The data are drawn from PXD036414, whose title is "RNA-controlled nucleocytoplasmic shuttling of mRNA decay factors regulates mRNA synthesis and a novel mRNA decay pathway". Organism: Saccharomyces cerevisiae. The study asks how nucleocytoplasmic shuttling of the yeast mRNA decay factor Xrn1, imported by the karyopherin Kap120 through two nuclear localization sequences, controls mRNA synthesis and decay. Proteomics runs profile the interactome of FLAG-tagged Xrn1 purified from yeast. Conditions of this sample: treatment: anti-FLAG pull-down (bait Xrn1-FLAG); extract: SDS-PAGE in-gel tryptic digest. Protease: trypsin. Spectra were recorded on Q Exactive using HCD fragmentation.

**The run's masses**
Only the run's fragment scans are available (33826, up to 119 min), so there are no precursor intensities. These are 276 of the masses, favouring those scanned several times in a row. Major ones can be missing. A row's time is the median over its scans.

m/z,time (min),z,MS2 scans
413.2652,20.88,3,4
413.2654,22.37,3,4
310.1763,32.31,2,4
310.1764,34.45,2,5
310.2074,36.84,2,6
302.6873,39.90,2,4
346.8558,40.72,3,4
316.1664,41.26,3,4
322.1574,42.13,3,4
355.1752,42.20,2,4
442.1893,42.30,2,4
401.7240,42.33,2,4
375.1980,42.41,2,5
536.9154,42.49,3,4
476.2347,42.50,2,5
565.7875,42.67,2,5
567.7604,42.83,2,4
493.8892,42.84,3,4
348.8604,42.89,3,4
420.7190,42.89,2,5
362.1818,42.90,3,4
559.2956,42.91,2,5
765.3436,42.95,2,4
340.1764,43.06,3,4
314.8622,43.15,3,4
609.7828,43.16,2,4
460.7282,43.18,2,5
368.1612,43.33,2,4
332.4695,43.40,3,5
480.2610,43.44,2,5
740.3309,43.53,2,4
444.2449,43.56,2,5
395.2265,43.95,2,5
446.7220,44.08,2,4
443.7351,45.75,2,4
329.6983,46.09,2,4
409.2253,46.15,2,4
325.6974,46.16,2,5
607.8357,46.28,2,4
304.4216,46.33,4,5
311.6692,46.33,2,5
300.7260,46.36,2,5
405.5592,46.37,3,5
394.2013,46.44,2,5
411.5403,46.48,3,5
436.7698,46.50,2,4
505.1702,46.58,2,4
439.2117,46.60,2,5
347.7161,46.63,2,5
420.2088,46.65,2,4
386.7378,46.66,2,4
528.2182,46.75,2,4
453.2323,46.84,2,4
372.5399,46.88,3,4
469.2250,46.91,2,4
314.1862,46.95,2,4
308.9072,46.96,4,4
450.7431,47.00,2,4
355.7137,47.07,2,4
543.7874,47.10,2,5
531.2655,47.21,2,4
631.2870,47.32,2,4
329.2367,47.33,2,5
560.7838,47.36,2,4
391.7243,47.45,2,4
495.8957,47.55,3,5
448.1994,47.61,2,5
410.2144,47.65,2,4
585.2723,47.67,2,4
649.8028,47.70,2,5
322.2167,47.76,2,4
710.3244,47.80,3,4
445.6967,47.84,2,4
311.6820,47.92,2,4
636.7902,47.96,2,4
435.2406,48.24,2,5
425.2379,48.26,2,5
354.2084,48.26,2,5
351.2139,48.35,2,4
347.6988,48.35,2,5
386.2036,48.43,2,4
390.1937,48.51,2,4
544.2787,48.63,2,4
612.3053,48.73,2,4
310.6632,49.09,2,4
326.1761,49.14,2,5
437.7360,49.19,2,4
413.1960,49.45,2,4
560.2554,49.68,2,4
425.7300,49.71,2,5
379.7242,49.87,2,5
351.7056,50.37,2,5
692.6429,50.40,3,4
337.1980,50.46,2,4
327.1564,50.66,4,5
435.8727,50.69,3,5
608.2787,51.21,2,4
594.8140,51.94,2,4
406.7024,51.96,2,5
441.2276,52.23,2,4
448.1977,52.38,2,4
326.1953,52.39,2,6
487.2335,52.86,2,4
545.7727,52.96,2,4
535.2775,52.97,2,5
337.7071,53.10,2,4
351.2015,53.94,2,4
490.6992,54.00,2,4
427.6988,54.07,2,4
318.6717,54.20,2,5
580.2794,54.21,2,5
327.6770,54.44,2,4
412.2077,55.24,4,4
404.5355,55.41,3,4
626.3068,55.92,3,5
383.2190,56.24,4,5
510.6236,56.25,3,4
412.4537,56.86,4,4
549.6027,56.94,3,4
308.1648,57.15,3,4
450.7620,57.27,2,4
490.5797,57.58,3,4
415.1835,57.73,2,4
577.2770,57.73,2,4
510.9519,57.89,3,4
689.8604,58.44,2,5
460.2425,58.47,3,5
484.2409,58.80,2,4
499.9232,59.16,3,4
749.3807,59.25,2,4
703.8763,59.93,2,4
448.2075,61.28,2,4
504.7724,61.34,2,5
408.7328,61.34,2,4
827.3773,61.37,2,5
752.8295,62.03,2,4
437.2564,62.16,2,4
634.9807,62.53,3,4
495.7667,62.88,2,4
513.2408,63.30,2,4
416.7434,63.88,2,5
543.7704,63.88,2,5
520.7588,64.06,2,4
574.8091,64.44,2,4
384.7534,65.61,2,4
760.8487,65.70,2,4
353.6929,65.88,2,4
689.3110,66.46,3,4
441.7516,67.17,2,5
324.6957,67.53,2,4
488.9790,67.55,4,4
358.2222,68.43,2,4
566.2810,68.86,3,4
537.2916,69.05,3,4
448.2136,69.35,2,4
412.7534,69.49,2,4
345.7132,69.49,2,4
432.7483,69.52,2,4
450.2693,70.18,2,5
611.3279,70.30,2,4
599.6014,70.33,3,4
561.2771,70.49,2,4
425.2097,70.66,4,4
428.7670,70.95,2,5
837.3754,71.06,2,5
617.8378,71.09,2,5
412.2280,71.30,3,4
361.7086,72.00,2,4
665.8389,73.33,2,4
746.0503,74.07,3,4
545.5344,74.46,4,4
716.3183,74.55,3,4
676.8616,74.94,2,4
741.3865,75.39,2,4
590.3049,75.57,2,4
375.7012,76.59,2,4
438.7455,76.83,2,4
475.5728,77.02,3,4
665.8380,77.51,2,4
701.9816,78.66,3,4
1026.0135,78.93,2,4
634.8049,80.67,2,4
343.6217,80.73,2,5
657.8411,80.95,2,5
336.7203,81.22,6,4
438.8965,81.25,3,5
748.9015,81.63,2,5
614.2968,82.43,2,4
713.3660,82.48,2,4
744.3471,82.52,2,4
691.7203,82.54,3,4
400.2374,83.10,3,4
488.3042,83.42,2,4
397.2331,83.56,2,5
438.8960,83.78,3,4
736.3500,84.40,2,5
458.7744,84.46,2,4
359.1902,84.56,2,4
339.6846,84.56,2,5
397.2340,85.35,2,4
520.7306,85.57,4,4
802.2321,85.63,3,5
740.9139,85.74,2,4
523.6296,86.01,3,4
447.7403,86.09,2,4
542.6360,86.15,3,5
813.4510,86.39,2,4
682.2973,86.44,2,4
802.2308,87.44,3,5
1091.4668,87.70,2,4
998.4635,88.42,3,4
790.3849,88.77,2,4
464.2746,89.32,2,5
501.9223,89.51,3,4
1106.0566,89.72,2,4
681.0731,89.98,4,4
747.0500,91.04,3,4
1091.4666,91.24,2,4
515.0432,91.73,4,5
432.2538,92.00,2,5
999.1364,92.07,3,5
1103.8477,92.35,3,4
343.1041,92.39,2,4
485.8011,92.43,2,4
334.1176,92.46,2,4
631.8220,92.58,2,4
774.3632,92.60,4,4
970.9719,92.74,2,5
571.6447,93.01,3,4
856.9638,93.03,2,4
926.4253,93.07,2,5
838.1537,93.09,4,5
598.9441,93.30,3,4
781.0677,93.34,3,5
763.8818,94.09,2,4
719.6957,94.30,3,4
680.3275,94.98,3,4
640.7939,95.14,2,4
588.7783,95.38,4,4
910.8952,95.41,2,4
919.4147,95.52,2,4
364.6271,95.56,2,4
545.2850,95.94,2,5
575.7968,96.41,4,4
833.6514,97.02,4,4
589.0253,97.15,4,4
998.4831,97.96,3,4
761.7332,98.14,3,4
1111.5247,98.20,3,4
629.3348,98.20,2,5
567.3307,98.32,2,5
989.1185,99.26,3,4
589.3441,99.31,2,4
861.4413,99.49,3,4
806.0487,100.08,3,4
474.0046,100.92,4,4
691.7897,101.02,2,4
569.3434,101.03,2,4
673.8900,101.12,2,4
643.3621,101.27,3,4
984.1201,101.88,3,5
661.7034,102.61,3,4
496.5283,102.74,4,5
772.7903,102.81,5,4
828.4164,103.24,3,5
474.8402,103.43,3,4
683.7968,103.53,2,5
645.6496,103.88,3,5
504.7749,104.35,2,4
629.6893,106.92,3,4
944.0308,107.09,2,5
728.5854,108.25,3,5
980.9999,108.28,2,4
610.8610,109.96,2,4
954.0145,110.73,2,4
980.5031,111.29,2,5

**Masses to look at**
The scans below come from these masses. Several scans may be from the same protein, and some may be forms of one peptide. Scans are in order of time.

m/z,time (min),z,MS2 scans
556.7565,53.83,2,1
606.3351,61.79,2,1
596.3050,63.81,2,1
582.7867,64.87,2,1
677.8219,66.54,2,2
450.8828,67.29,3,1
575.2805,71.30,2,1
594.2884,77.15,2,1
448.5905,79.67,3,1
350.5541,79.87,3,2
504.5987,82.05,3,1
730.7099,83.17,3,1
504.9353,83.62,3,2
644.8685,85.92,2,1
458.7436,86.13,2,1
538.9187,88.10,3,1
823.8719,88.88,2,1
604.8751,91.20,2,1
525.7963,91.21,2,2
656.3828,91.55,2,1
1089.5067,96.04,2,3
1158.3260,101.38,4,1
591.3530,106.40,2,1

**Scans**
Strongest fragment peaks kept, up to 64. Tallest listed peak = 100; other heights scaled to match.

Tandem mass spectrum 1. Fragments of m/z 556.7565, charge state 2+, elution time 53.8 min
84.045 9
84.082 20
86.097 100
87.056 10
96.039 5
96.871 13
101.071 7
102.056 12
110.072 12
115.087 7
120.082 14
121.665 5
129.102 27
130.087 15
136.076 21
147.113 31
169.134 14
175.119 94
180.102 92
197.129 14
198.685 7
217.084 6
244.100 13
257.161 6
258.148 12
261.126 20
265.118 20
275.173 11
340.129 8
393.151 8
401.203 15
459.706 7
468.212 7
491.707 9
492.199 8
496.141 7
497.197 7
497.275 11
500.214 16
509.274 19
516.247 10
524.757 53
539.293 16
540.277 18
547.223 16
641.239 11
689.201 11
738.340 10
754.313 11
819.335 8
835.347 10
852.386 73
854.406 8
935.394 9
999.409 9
Ions assigned:
| m/z | ion |
|---|---|
| 147.113 | y1 +K |
| 275.173 | y2 +Q |
| 509.274 | y4 +SF |
| 738.340 | y6 +ND |
| 852.386 | y7 +N |
| 999.409 | y8 +M[Oxidation] |
| 500.214 | y8^2 |
| 261.126 | b2 +LM[Oxidation] |
| 129.102 | y1-18 |
| 130.087 | y1-17 |
| 257.161 | y2-18 |
| 258.148 | y2-17 |
| 835.347 | y7-17 |
| 468.212 | y8-64^2 |
| 491.707 | y8-17^2 |
| 197.129 | b2-64 |
| 524.757 | prec-64^2 |
| 84.045 | imm Q-17 |
| 84.082 | imm K-17 |
| 86.097 | imm L/I |
| 87.056 | imm N |
| 101.071 | imm Q |
| 120.082 | imm F |
Sequence: LM[Oxidation]NNDSFQK, firm, 99%
Source protein: Protein SST2 (SST2, P11972)

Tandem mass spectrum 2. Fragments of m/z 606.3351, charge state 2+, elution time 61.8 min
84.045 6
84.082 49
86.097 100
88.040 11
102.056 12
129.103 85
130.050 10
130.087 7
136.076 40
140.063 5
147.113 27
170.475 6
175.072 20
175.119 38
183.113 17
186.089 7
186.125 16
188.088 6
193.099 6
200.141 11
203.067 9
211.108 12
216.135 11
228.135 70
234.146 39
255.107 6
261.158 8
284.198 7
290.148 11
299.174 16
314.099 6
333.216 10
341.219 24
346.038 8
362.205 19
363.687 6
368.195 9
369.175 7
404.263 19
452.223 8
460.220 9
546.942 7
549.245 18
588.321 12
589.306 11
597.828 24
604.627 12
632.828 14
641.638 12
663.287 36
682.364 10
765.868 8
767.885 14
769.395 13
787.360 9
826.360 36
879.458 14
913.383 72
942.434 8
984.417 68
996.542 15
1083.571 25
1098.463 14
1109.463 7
Ions assigned:
| m/z | ion |
|---|---|
| 147.113 | y1 +K |
| 234.146 | y2 +S |
| 333.216 | y3 +V |
| 996.542 | y9 |
| 1083.571 | y10 +S |
| 216.135 | b2 +KS |
| 879.458 | b8 |
| 129.103 | y1-18 |
| 130.087 | y1-17 |
| 597.828 | prec-17^2 |
| 84.082 | imm K-17 |
| 86.097 | imm L/I |
| 136.076 | imm Y |
Sequence: KSNLSYSVVSK, firm, 99%
Source protein: Nucleolar pre-ribosomal-associated protein 2 (URB2, P47108)

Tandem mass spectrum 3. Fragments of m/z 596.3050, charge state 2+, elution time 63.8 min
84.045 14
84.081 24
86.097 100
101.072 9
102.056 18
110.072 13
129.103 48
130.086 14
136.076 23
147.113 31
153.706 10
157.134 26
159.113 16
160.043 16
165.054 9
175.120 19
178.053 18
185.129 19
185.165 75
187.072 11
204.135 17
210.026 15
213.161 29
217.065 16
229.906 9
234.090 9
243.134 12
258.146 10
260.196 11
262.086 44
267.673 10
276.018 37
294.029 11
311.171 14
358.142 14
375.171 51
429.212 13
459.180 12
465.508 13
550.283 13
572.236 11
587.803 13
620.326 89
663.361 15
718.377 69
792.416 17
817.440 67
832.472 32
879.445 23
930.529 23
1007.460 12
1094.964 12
Ions assigned:
| m/z | ion |
|---|---|
| 147.113 | y1 +K |
| 260.196 | y2 +I |
| 718.377 | y6 |
| 817.440 | y7 +V |
| 930.529 | y8 +L |
| 262.086 | b2 +M[Oxidation]N |
| 375.171 | b3 +L |
| 129.103 | y1-18 |
| 130.086 | y1-17 |
| 311.171 | b3-64 |
| 358.142 | b3-17 |
| 234.090 | a2 |
| 84.045 | imm E-18 |
| 84.081 | imm K-17 |
| 86.097 | imm L/I |
| 101.072 | imm Q |
| 102.056 | imm E |
Sequence: M[Oxidation]NLVSNEQIK, firm, 99%
Source protein: Ribonuclease 3 (RNT1, Q02555)

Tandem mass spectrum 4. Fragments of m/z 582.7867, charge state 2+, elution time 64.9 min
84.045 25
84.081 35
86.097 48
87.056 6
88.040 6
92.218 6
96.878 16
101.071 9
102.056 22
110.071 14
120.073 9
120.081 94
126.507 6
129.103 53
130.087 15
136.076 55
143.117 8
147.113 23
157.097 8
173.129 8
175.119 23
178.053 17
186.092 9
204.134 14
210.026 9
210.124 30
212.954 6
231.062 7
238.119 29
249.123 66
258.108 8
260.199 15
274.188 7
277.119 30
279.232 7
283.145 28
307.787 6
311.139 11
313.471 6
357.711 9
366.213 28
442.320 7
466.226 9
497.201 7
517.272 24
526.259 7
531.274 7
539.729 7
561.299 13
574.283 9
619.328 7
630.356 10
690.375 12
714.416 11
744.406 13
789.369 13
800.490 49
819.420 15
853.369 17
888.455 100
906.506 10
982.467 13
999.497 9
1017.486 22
Ions assigned:
| m/z | ion |
|---|---|
| 175.119 | y1 +R |
| 274.188 | y2 +V |
| 517.272 | y4 +NE |
| 630.356 | y5 +I |
| 744.406 | y6 +N |
| 888.455 | y8 +GS |
| 1017.486 | y9 +E |
| 277.119 | b2 +FE |
| 999.497 | y9-18 |
| 249.123 | a2 |
| 84.045 | imm E-18 |
| 86.097 | imm L/I |
| 87.056 | imm N |
| 102.056 | imm E |
| 120.081 | imm F |
Sequence: FEGSNINEVR, firm, 99%
Source protein: Minichromosome maintenance protein 10 (MCM10, P32354)

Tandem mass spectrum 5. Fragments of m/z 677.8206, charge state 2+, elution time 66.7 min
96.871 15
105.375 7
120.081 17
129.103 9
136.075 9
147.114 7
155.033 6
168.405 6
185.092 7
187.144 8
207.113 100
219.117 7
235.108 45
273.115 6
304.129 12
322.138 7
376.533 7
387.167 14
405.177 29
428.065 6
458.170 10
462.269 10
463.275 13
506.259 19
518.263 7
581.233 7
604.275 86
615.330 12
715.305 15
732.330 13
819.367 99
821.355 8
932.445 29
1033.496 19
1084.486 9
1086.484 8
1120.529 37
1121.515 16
Ions assigned:
| m/z | ion |
|---|---|
| 147.114 | y1 +K |
| 604.275 | y5 |
| 732.330 | y6 +Q |
| 819.367 | y7 +S |
| 932.445 | y8 +I |
| 1033.496 | y9 +T |
| 1120.529 | y10 +S |
| 235.108 | b2 +SF |
| 322.138 | b3 +S |
| 129.103 | y1-18 |
| 715.305 | y6-17 |
| 304.129 | b3-18 |
| 405.177 | b4-18 |
| 518.263 | b5-18 |
| 207.113 | a2 |
| 458.170 | internal-PC[Carbamidomethyl]AE |
| 120.081 | imm F |
Sequence: SFSTISQPC[Carbamidomethyl]AEK, firm, 99%
Source protein: Nucleolar pre-ribosomal-associated protein 2 (URB2, P47108)

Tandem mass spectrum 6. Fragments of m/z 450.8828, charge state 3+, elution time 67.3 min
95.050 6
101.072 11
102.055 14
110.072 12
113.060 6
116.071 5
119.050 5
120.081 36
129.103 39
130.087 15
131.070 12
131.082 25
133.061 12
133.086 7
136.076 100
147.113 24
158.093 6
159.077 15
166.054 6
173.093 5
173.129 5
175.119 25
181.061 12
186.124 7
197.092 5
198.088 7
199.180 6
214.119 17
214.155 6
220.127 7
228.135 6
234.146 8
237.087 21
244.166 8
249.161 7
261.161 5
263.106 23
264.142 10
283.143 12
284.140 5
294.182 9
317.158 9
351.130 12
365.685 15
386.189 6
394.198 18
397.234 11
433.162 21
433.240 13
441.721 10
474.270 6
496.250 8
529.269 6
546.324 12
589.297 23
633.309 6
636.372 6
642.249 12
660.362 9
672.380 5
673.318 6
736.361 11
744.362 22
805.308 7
Ions assigned:
| m/z | ion |
|---|---|
| 147.113 | y1 +K |
| 433.240 | y4 +ASQ |
| 546.324 | y5 +I |
| 642.249 | b5 |
| 805.308 | b6 +Y |
| 129.103 | y1-18 |
| 130.087 | y1-17 |
| 173.093 | y3-17^2 |
| 101.072 | imm Q |
| 110.072 | imm H |
| 136.076 | imm Y |
Sequence: C[Carbamidomethyl]HIC[Carbamidomethyl]AYIASQK, good, 90%
Source protein: Origin recognition complex subunit 6 (ORC6, P38826)

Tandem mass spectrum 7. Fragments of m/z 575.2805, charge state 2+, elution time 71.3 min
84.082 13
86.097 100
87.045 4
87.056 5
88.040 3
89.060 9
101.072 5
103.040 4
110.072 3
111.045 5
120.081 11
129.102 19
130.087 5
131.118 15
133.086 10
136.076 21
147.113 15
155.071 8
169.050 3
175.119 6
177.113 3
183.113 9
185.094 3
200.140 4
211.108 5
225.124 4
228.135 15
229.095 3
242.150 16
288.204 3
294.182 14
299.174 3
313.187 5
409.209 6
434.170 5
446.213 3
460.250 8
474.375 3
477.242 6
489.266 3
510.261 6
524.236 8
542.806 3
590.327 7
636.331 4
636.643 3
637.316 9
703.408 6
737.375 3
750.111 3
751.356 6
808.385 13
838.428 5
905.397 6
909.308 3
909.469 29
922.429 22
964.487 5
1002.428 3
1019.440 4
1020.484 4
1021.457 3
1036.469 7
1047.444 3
Ions assigned:
| m/z | ion |
|---|---|
| 147.113 | y1 +K |
| 294.182 | y2 +F |
| 409.209 | y3 +D |
| 524.236 | y4 +D |
| 637.316 | y5 +L |
| 751.356 | y6 +N |
| 808.385 | y7 +G |
| 922.429 | y8 +N |
| 1036.469 | y9 +N |
| 228.135 | b2 +LN |
| 129.102 | y1-18 |
| 130.087 | y1-17 |
| 905.397 | y8-17 |
| 1019.440 | y9-17 |
| 211.108 | b2-17 |
| 200.140 | a2 |
| 229.095 | internal-NN |
| 84.082 | imm K-17 |
| 86.097 | imm L/I |
| 87.056 | imm N |
| 88.040 | imm D |
| 120.081 | imm F |
Sequence: LNNGNLDDFK, firm, 99%
Source protein: Nucleolar pre-ribosomal-associated protein 2 (URB2, P47108)

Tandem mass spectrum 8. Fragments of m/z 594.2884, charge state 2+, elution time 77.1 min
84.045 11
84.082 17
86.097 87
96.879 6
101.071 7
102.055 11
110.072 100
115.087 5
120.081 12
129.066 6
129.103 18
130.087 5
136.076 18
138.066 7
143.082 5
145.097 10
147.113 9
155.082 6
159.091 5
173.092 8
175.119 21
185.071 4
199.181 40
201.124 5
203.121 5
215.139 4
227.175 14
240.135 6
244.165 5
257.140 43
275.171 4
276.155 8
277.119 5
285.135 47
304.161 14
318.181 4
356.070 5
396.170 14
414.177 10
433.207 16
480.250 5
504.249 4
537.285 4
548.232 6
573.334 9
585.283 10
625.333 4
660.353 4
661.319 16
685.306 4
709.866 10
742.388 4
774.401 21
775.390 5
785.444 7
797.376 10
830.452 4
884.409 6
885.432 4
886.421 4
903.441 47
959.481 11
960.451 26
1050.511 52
Ions assigned:
| m/z | ion |
|---|---|
| 175.119 | y1 +R |
| 304.161 | y2 +E |
| 433.207 | y3 +E |
| 548.232 | y4 +D |
| 661.319 | y5 +L |
| 774.401 | y6 +I |
| 903.441 | y7 +E |
| 1050.511 | y8 +F |
| 285.135 | b2 +HF |
| 414.177 | b3 +E |
| 884.409 | b7 |
| 885.432 | y7-18 |
| 886.421 | y7-17 |
| 396.170 | b3-18 |
| 257.140 | a2 |
| 585.283 | prec-18^2 |
| 199.181 | internal-IL-28 |
| 227.175 | internal-IL |
| 277.119 | internal-FE |
| 84.045 | imm E-18 |
| 86.097 | imm L/I |
| 102.055 | imm E |
| 110.072 | imm H |
| 120.081 | imm F |
Sequence: HFEILDEER, firm, 99%
Source protein: Nucleolar pre-ribosomal-associated protein 2 (URB2, P47108)

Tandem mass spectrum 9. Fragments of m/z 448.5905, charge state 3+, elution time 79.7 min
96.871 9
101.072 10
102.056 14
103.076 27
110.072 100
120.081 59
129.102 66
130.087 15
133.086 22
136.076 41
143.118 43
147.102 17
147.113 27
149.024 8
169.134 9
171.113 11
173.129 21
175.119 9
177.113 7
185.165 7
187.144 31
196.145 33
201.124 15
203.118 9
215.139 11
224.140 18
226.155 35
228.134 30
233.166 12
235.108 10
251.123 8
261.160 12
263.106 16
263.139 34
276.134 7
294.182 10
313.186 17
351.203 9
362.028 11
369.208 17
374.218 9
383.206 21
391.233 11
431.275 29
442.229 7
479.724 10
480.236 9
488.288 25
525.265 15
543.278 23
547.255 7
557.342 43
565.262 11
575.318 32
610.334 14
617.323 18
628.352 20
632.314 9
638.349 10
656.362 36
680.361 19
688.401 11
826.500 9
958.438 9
Ions assigned:
| m/z | ion |
|---|---|
| 147.113 | y1 +K |
| 201.124 | b2 +TV |
| 543.278 | b5 +IND |
| 656.362 | b6 +L |
| 129.102 | y1-18 |
| 130.087 | y1-17 |
| 525.265 | b5-18 |
| 638.349 | b6-18 |
| 173.129 | a2 |
| 442.229 | internal-VIND |
| 110.072 | imm H |
| 136.076 | imm Y |
Sequence: TVINDLLHYKK, speculative, 35%
Source protein: Minichromosome maintenance protein 10 (MCM10, P32354), if the peptide is right

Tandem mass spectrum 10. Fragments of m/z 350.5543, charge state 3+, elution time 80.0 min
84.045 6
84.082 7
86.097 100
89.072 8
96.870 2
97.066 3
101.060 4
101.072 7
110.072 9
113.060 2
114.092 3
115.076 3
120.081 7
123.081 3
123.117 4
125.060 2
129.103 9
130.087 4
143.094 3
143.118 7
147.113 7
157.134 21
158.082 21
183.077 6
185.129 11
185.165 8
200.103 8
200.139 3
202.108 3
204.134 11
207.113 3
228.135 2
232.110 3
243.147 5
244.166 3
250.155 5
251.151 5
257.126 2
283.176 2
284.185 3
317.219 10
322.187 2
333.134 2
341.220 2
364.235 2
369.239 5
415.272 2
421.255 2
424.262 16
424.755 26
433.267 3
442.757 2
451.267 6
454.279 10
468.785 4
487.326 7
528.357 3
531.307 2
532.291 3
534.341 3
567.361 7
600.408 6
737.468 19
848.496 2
Ions assigned:
| m/z | ion |
|---|---|
| 147.113 | y1 +K |
| 204.134 | y2 +G |
| 317.219 | y3 +L |
| 454.279 | y4 +H |
| 567.361 | y5 +L |
| 284.185 | y5^2 |
| 737.468 | y7 +GL |
| 369.239 | y7^2 |
| 433.267 | y8^2 +Q |
| 468.785 | y9^2 +A |
| 185.129 | b2 +LA |
| 129.103 | y1-18 |
| 130.087 | y1-17 |
| 848.496 | y8-17 |
| 424.755 | y8-17^2 |
| 157.134 | a2 |
| 200.103 | internal-AQ |
| 251.151 | internal-LH |
| 257.126 | internal-AQG |
| 364.235 | internal-LLH |
| 421.255 | internal-GLLH |
| 84.045 | imm Q-17 |
| 84.082 | imm K-17 |
| 86.097 | imm L/I |
| 101.072 | imm Q |
| 110.072 | imm H |
Sequence: LAQGLLHLGK, firm, 99%
Source protein: 26S proteasome regulatory subunit RPN1 (RPN1, P38764)

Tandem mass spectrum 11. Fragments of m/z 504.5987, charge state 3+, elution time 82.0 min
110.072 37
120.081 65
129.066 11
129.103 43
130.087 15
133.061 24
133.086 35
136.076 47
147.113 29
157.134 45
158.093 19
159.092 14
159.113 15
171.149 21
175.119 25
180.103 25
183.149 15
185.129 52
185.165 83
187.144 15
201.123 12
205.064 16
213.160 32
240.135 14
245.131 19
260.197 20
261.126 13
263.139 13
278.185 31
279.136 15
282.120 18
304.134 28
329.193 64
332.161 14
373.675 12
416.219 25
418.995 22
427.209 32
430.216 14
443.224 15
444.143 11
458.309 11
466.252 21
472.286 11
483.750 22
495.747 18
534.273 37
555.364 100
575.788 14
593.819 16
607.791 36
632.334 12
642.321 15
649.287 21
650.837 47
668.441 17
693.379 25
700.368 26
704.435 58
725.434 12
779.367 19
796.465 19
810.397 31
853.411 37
Ions assigned:
| m/z | ion |
|---|---|
| 175.119 | y1 +R |
| 329.193 | y3 +PG |
| 466.252 | y4 +H |
| 693.379 | y7 +GGI |
| 853.411 | y8 +C[Carbamidomethyl] |
| 427.209 | y8^2 |
| 483.750 | y9^2 +L |
| 534.273 | y10^2 +T |
| 607.791 | y11^2 +M[Oxidation] |
| 443.224 | y12^3 +L |
| 185.129 | b2 +LA |
| 158.093 | y1-17 |
| 157.134 | a2 |
| 110.072 | imm H |
Sequence: LALM[Oxidation]TLC[Carbamidomethyl]GGIHPGR, firm, 99%
Source protein: NAD-dependent malic enzyme, mitochondrial (MAE1, P36013)

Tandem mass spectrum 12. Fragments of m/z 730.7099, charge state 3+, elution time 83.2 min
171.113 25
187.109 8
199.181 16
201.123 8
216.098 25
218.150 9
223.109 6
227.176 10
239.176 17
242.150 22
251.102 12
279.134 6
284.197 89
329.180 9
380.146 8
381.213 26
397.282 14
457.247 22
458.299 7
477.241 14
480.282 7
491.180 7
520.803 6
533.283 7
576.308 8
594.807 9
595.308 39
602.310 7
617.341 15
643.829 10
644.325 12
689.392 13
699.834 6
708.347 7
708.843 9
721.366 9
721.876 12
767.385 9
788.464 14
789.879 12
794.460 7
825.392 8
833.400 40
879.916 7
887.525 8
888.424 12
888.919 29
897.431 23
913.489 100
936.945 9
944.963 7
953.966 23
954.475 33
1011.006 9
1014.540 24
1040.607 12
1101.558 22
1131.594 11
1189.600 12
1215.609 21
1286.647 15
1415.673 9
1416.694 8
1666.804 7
Ions assigned:
| m/z | ion |
|---|---|
| 218.150 | y2 +AK |
| 381.213 | y3 +Y |
| 480.282 | y4 +V |
| 617.341 | y5 +H |
| 913.489 | y8 +PAQ |
| 457.247 | y8^2 |
| 1014.540 | y9 +T |
| 1101.558 | y10 +S |
| 1215.609 | y11 +N |
| 1286.647 | y12 +A |
| 643.829 | y12^2 |
| 708.347 | y13^2 +E |
| 789.879 | y14^2 +Y |
| 833.400 | y15^2 +S |
| 897.431 | y16^2 +Q |
| 953.966 | y17^2 +L |
| 171.113 | b2 +GL |
| 284.197 | b3 +I |
| 397.282 | b4 +L |
| 201.123 | y2-17 |
| 699.834 | y13-17^2 |
| 888.424 | y16-18^2 |
| 888.919 | y16-17^2 |
| 944.963 | y17-18^2 |
| 199.181 | internal-LI-28 |
| 216.098 | internal-QS |
| 223.109 | internal-SY-28 |
| 227.176 | internal-LI |
| 242.150 | internal-LQ |
| 251.102 | internal-SY |
| 329.180 | internal-LQS |
| 380.146 | internal-SYE |
| 533.283 | internal-PAQHV |
| 644.325 | y12^2 M+1 |
| 708.843 | y13^2 M+1 |
| 954.475 | y17^2 M+1 |
Sequence: GLILQSYEANSTPAQHVYAK, firm, 99%
Source protein: NAD-dependent malic enzyme, mitochondrial (MAE1, P36013)

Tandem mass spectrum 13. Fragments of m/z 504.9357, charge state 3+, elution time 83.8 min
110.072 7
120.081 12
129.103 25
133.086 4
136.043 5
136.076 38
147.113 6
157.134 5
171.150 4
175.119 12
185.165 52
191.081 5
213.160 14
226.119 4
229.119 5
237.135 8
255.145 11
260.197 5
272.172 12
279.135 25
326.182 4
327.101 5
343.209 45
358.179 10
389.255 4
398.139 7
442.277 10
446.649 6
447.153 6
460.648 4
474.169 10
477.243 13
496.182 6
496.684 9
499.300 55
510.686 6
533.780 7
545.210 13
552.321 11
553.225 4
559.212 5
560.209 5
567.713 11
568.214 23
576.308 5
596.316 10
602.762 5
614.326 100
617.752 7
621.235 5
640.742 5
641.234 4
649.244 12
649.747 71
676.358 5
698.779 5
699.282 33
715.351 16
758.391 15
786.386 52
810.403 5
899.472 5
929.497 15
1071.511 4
Ions assigned: none made
Sequence: unidentified

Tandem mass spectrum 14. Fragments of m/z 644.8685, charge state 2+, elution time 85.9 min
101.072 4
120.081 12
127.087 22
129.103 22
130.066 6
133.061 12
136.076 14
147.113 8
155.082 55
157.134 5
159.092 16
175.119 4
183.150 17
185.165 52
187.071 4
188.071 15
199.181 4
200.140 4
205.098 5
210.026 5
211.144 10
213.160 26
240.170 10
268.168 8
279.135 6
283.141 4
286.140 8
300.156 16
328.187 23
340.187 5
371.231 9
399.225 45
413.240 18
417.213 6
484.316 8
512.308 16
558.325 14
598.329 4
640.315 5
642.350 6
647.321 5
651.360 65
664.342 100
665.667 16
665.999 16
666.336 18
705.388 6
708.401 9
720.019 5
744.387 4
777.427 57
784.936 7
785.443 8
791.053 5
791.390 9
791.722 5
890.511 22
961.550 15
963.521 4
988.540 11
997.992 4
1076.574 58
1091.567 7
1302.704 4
Ions assigned:
| m/z | ion |
|---|---|
| 175.119 | y1 +R |
| 664.342 | y5 |
| 777.427 | y6 +I |
| 890.511 | y7 +I |
| 961.550 | y8 +A |
| 1076.574 | y9 +D |
| 213.160 | b2 +IV |
| 328.187 | b3 +D |
| 399.225 | b4 +A |
| 512.308 | b5 +I |
| 647.321 | y5-17 |
| 185.165 | a2 |
| 371.231 | a4 |
| 484.316 | a5 |
| 183.150 | internal-IP-28 |
| 187.071 | internal-DA |
| 211.144 | internal-IP |
| 286.140 | internal-VDA |
| 300.156 | internal-DAI |
| 413.240 | internal-DAII |
| 101.072 | imm Q |
| 136.076 | imm Y |
Sequence: IVDAIIPYTQR, firm, 99%
Source protein: U3 small nucleolar RNA-associated protein 13 (UTP13, Q05946)

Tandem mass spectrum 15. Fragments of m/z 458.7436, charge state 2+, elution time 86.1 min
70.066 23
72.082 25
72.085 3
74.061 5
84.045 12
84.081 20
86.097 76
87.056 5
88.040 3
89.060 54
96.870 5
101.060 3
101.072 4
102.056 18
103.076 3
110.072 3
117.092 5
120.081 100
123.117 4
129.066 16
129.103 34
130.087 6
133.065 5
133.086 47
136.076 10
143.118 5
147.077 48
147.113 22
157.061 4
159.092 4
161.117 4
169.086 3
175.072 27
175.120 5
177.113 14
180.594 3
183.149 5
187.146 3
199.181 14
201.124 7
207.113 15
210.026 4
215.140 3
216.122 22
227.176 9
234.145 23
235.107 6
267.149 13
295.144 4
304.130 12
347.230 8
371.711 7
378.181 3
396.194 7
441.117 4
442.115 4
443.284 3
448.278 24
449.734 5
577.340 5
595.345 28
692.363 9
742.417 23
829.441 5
Ions assigned:
| m/z | ion |
|---|---|
| 147.113 | y1 +K |
| 234.145 | y2 +S |
| 347.230 | y3 +L |
| 448.278 | y4 +T |
| 595.345 | y5 +F |
| 742.417 | y6 +F |
| 371.711 | y6^2 |
| 829.441 | y7 +S |
| 175.072 | b2 +SS |
| 129.103 | y1-18 |
| 130.087 | y1-17 |
| 577.340 | y5-18 |
| 157.061 | b2-18 |
| 304.130 | b3-18 |
| 147.077 | a2 |
| 449.734 | prec-18^2 |
| 187.146 | internal-TL-28 |
| 201.124 | internal-LS |
| 207.113 | internal-SF-28 |
| 215.140 | internal-TL |
| 235.107 | internal-SF |
| 267.149 | internal-FF-28 |
| 295.144 | internal-FF |
| 378.181 | internal-FFT-18 |
| 396.194 | internal-FFT |
| 74.061 | imm T |
| 84.081 | imm K-17 |
| 86.097 | imm L/I |
| 120.081 | imm F |
Sequence: SSFFTLSK, firm, 99%
Source protein: Protein SST2 (SST2, P11972)

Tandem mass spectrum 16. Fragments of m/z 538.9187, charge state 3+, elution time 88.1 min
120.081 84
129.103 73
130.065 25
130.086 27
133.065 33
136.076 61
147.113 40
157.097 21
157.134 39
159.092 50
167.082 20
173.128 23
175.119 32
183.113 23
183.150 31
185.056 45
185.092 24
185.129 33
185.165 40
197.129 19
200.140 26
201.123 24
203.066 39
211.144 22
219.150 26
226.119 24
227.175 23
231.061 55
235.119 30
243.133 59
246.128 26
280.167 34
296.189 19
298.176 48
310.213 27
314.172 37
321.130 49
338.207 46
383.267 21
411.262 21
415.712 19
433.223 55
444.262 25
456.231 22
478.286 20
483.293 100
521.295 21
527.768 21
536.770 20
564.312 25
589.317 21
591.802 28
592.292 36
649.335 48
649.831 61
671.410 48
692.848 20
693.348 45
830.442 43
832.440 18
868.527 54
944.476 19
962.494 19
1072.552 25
Ions assigned:
| m/z | ion |
|---|---|
| 175.119 | y1 +R |
| 564.312 | y4 +FLE |
| 693.348 | y5 +E |
| 415.712 | y6^2 +H |
| 1072.552 | y8 +EI |
| 536.770 | y8^2 |
| 649.335 | y10^2 +PQ |
| 433.223 | y10^3 |
| 692.848 | y11^2 +S |
| 231.061 | b2 +DD |
| 527.768 | y8-18^2 |
| 591.802 | y9-18^2 |
| 592.292 | y9-17^2 |
| 203.066 | a2 |
| 120.081 | imm F |
| 649.831 | y10^2 M+1 |
Sequence: DDSPQEIHEFLER, firm, 99%
Source protein: SAGA complex/transcription factor TFIID complex subunit TAF6 (TAF6, P53040)

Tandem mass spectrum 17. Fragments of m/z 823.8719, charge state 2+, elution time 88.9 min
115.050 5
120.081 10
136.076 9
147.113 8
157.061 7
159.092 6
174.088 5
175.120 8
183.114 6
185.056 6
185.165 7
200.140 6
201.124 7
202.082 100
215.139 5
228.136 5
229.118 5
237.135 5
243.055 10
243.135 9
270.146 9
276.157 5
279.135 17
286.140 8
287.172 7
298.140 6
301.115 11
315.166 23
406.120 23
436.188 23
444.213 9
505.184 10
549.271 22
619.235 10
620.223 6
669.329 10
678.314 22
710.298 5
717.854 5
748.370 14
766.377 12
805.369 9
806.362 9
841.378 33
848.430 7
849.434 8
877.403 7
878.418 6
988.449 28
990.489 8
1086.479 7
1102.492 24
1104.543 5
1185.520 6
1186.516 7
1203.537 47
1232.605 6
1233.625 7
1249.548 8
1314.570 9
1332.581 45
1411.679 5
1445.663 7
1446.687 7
Ions assigned:
| m/z | ion |
|---|---|
| 147.113 | y1 +K |
| 276.157 | y2 +E |
| 436.188 | y3 +C[Carbamidomethyl] |
| 549.271 | y4 +L |
| 678.314 | y5 +E |
| 841.378 | y6 +Y |
| 988.449 | y7 +F |
| 1102.492 | y8 +N |
| 1203.537 | y9 +T |
| 1332.581 | y10 +E |
| 1445.663 | y11 +I |
| 202.082 | b2 +SN |
| 315.166 | b3 +I |
| 444.213 | b4 +E |
| 806.362 | b7 +TNF |
| 1185.520 | y9-18 |
| 1186.516 | y9-17 |
| 1314.570 | y10-18 |
| 185.056 | b2-17 |
| 298.140 | b3-17 |
| 174.088 | a2 |
| 287.172 | a3 |
| 200.140 | internal-NI-28 |
| 215.139 | internal-IE-28 |
| 228.136 | internal-NI |
| 243.135 | internal-IE |
| 120.081 | imm F |
| 136.076 | imm Y |
Sequence: SNIETNFYELC[Carbamidomethyl]EK, firm, 99%
Source protein: Nucleolar pre-ribosomal-associated protein 2 (URB2, P47108)

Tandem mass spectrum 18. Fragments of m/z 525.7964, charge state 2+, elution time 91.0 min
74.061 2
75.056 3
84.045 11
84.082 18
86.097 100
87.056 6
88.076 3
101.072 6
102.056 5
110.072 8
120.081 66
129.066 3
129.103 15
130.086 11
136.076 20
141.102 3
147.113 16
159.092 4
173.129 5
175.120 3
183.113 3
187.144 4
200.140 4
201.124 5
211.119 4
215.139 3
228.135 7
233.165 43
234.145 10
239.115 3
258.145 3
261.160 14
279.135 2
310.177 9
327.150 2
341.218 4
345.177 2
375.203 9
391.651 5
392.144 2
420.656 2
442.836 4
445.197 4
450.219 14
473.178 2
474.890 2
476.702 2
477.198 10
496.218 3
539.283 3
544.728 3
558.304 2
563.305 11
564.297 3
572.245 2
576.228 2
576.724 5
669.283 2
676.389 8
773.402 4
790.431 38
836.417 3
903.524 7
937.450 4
Ions assigned:
| m/z | ion |
|---|---|
| 147.113 | y1 +K |
| 234.145 | y2 +S |
| 450.219 | y4 +SE |
| 563.305 | y5 +L |
| 676.389 | y6 +L |
| 790.431 | y7 +N |
| 903.524 | y8 +L |
| 261.160 | b2 +FL |
| 375.203 | b3 +N |
| 129.103 | y1-18 |
| 130.086 | y1-17 |
| 345.177 | y3-18 |
| 773.402 | y7-17 |
| 233.165 | a2 |
| 173.129 | internal-LS-28 |
| 183.113 | internal-LS-18 |
| 200.140 | internal-LN-28 |
| 201.124 | internal-LS |
| 228.135 | internal-LN |
| 341.218 | internal-LNL |
| 84.045 | imm E-18 |
| 84.082 | imm K-17 |
| 86.097 | imm L/I |
| 87.056 | imm N |
| 102.056 | imm E |
| 120.081 | imm F |
Sequence: FLNLLSESK, firm, 99%
Source protein: Nucleolar pre-ribosomal-associated protein 2 (URB2, P47108)

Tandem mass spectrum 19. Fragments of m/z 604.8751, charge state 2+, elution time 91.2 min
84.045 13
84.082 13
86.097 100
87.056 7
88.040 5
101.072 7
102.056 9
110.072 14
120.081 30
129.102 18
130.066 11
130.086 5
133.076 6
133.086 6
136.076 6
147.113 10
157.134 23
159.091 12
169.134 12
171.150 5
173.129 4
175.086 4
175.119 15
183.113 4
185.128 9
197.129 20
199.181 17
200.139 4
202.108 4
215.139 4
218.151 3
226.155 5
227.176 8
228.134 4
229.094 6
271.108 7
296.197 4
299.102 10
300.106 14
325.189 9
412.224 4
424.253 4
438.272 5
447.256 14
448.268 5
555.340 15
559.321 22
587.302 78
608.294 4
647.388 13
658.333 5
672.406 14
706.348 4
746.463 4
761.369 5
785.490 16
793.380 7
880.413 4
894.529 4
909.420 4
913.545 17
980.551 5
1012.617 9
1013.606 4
Ions assigned:
| m/z | ion |
|---|---|
| 175.119 | y1 +R |
| 559.321 | y5 |
| 672.406 | y6 +L |
| 785.490 | y7 +I |
| 913.545 | y8 +Q |
| 1012.617 | y9 +V |
| 555.340 | y10^2 +P |
| 197.129 | b2 +VP |
| 296.197 | b3 +V |
| 424.253 | b4 +Q |
| 448.268 | y8-18^2 |
| 169.134 | a2 |
| 325.189 | internal-PVQ |
| 438.272 | internal-PVQI |
| 84.045 | imm Q-17 |
| 86.097 | imm L/I |
| 101.072 | imm Q |
Sequence: VPVQILPSLSR, firm, 99%
Source protein: Ribonuclease 3 (RNT1, Q02555)

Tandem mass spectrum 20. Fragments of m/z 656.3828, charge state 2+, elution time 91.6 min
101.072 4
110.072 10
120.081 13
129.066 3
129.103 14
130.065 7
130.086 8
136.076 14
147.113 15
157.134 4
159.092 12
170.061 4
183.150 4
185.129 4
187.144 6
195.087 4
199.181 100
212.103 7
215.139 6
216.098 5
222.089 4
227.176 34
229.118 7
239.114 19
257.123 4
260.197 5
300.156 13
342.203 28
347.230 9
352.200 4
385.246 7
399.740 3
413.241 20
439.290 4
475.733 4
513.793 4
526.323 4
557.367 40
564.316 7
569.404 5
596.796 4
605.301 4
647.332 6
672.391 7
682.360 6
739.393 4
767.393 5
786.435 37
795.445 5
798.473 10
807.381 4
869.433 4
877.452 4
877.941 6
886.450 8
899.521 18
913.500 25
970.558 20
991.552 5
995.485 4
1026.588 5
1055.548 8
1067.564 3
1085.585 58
Ions assigned:
| m/z | ion |
|---|---|
| 147.113 | y1 +K |
| 260.197 | y2 +I |
| 347.230 | y3 +S |
| 557.367 | y5 +PI |
| 672.391 | y6 +D |
| 786.435 | y7 +N |
| 899.521 | y8 +I |
| 970.558 | y9 +A |
| 1085.585 | y10 +D |
| 227.176 | b2 +LL |
| 342.203 | b3 +D |
| 413.241 | b4 +A |
| 526.323 | b5 +I |
| 129.103 | y1-18 |
| 130.086 | y1-17 |
| 199.181 | a2 |
| 385.246 | a4 |
| 157.134 | internal-AI-28 |
| 185.129 | internal-AI |
| 229.118 | internal-LD |
| 300.156 | internal-LDA |
Sequence: LLDAINDPISIK, firm, 99%
Source protein: Nucleolar pre-ribosomal-associated protein 2 (URB2, P47108)

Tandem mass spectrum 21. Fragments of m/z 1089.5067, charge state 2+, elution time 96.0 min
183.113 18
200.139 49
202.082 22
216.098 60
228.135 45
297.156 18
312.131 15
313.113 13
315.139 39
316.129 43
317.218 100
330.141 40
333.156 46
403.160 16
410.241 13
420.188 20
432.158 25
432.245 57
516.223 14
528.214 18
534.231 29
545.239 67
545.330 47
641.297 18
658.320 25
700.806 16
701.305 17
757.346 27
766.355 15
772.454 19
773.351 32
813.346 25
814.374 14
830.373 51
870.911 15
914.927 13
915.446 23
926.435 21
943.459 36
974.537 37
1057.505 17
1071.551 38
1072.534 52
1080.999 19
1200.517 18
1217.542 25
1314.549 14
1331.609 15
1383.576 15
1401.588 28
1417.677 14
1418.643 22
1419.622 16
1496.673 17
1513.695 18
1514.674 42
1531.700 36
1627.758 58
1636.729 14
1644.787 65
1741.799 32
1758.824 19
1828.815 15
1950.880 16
Ions assigned: none made
Sequence: no peptide assigned

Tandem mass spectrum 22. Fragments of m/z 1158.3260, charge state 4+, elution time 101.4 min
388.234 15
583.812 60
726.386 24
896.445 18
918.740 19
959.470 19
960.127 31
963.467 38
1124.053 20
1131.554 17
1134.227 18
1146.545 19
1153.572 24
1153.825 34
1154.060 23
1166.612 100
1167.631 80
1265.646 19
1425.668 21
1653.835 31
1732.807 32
Ions assigned: none made
Sequence: unknown

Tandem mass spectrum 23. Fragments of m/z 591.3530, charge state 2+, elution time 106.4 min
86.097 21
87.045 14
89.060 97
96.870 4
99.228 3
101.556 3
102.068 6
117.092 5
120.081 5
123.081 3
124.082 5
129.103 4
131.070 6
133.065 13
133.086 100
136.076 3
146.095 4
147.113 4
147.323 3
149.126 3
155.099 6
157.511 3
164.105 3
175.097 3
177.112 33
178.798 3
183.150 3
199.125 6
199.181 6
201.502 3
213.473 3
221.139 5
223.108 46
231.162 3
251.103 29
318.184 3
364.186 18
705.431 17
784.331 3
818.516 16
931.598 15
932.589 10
Ions assigned:
| m/z | ion |
|---|---|
| 147.113 | y1 +K |
| 705.431 | y6 |
| 818.516 | y7 +L |
| 931.598 | y8 +L |
| 251.103 | b2 +SY |
| 364.186 | b3 +L |
| 129.103 | y1-18 |
| 223.108 | a2 |
| 86.097 | imm L/I |
| 120.081 | imm F |
| 136.076 | imm Y |
Sequence: SYLLLFNAIK, good, 90%
Source protein: Nucleolar pre-ribosomal-associated protein 2 (URB2, P47108)

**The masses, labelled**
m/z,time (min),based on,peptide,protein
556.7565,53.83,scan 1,LM[Oxidation]NNDSFQK,SST2
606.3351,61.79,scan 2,KSNLSYSVVSK,URB2
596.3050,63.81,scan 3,M[Oxidation]NLVSNEQIK,RNT1
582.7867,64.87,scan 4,FEGSNINEVR,MCM10
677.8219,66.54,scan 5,SFSTISQPC[Carbamidomethyl]AEK,URB2
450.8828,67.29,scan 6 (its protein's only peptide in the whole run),C[Carbamidomethyl]HIC[Carbamidomethyl]AYIASQK,ORC6 (rests on one peptide)
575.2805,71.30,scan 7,LNNGNLDDFK,URB2
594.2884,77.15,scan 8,HFEILDEER,URB2
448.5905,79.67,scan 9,TVINDLLHYKK (only a guess),"MCM10, if the peptide is right"
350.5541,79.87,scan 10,LAQGLLHLGK,RPN1
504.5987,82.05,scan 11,LALM[Oxidation]TLC[Carbamidomethyl]GGIHPGR,MAE1
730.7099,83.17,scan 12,GLILQSYEANSTPAQHVYAK,MAE1
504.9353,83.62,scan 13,unknown,-
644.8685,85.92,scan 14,IVDAIIPYTQR,UTP13
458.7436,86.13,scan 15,SSFFTLSK,SST2
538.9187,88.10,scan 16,DDSPQEIHEFLER,TAF6
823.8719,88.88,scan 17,SNIETNFYELC[Carbamidomethyl]EK,URB2
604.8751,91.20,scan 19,VPVQILPSLSR,RNT1
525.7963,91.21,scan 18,FLNLLSESK,URB2
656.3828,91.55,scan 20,LLDAINDPISIK,URB2
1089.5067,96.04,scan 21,unknown,-
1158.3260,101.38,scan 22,unknown,-
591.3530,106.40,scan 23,SYLLLFNAIK,URB2

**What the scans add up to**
- Scans 1 and 15: 2 peptides of Protein SST2 (SST2, P11972). These scans cover residues 351-358 and 670-678 of its 698 residues.
- Scans 2, 5, 7, 8, 17, 18, 20 and 23: 8 peptides of Nucleolar pre-ribosomal-associated protein 2 (URB2, P47108). These scans cover residues 60-69, 81-92, 290-298, 547-566, 676-688, 908-919 and 962-971 of its 1174 residues.
- Scans 3 and 19: 2 peptides of Ribonuclease 3 (RNT1, Q02555). These scans cover residues 86-96 and 273-282 of its 471 residues.
- Scans 11 and 12: 2 peptides of NAD-dependent malic enzyme, mitochondrial (MAE1, P36013). These scans cover residues 260-273 and 423-442 of its 669 residues.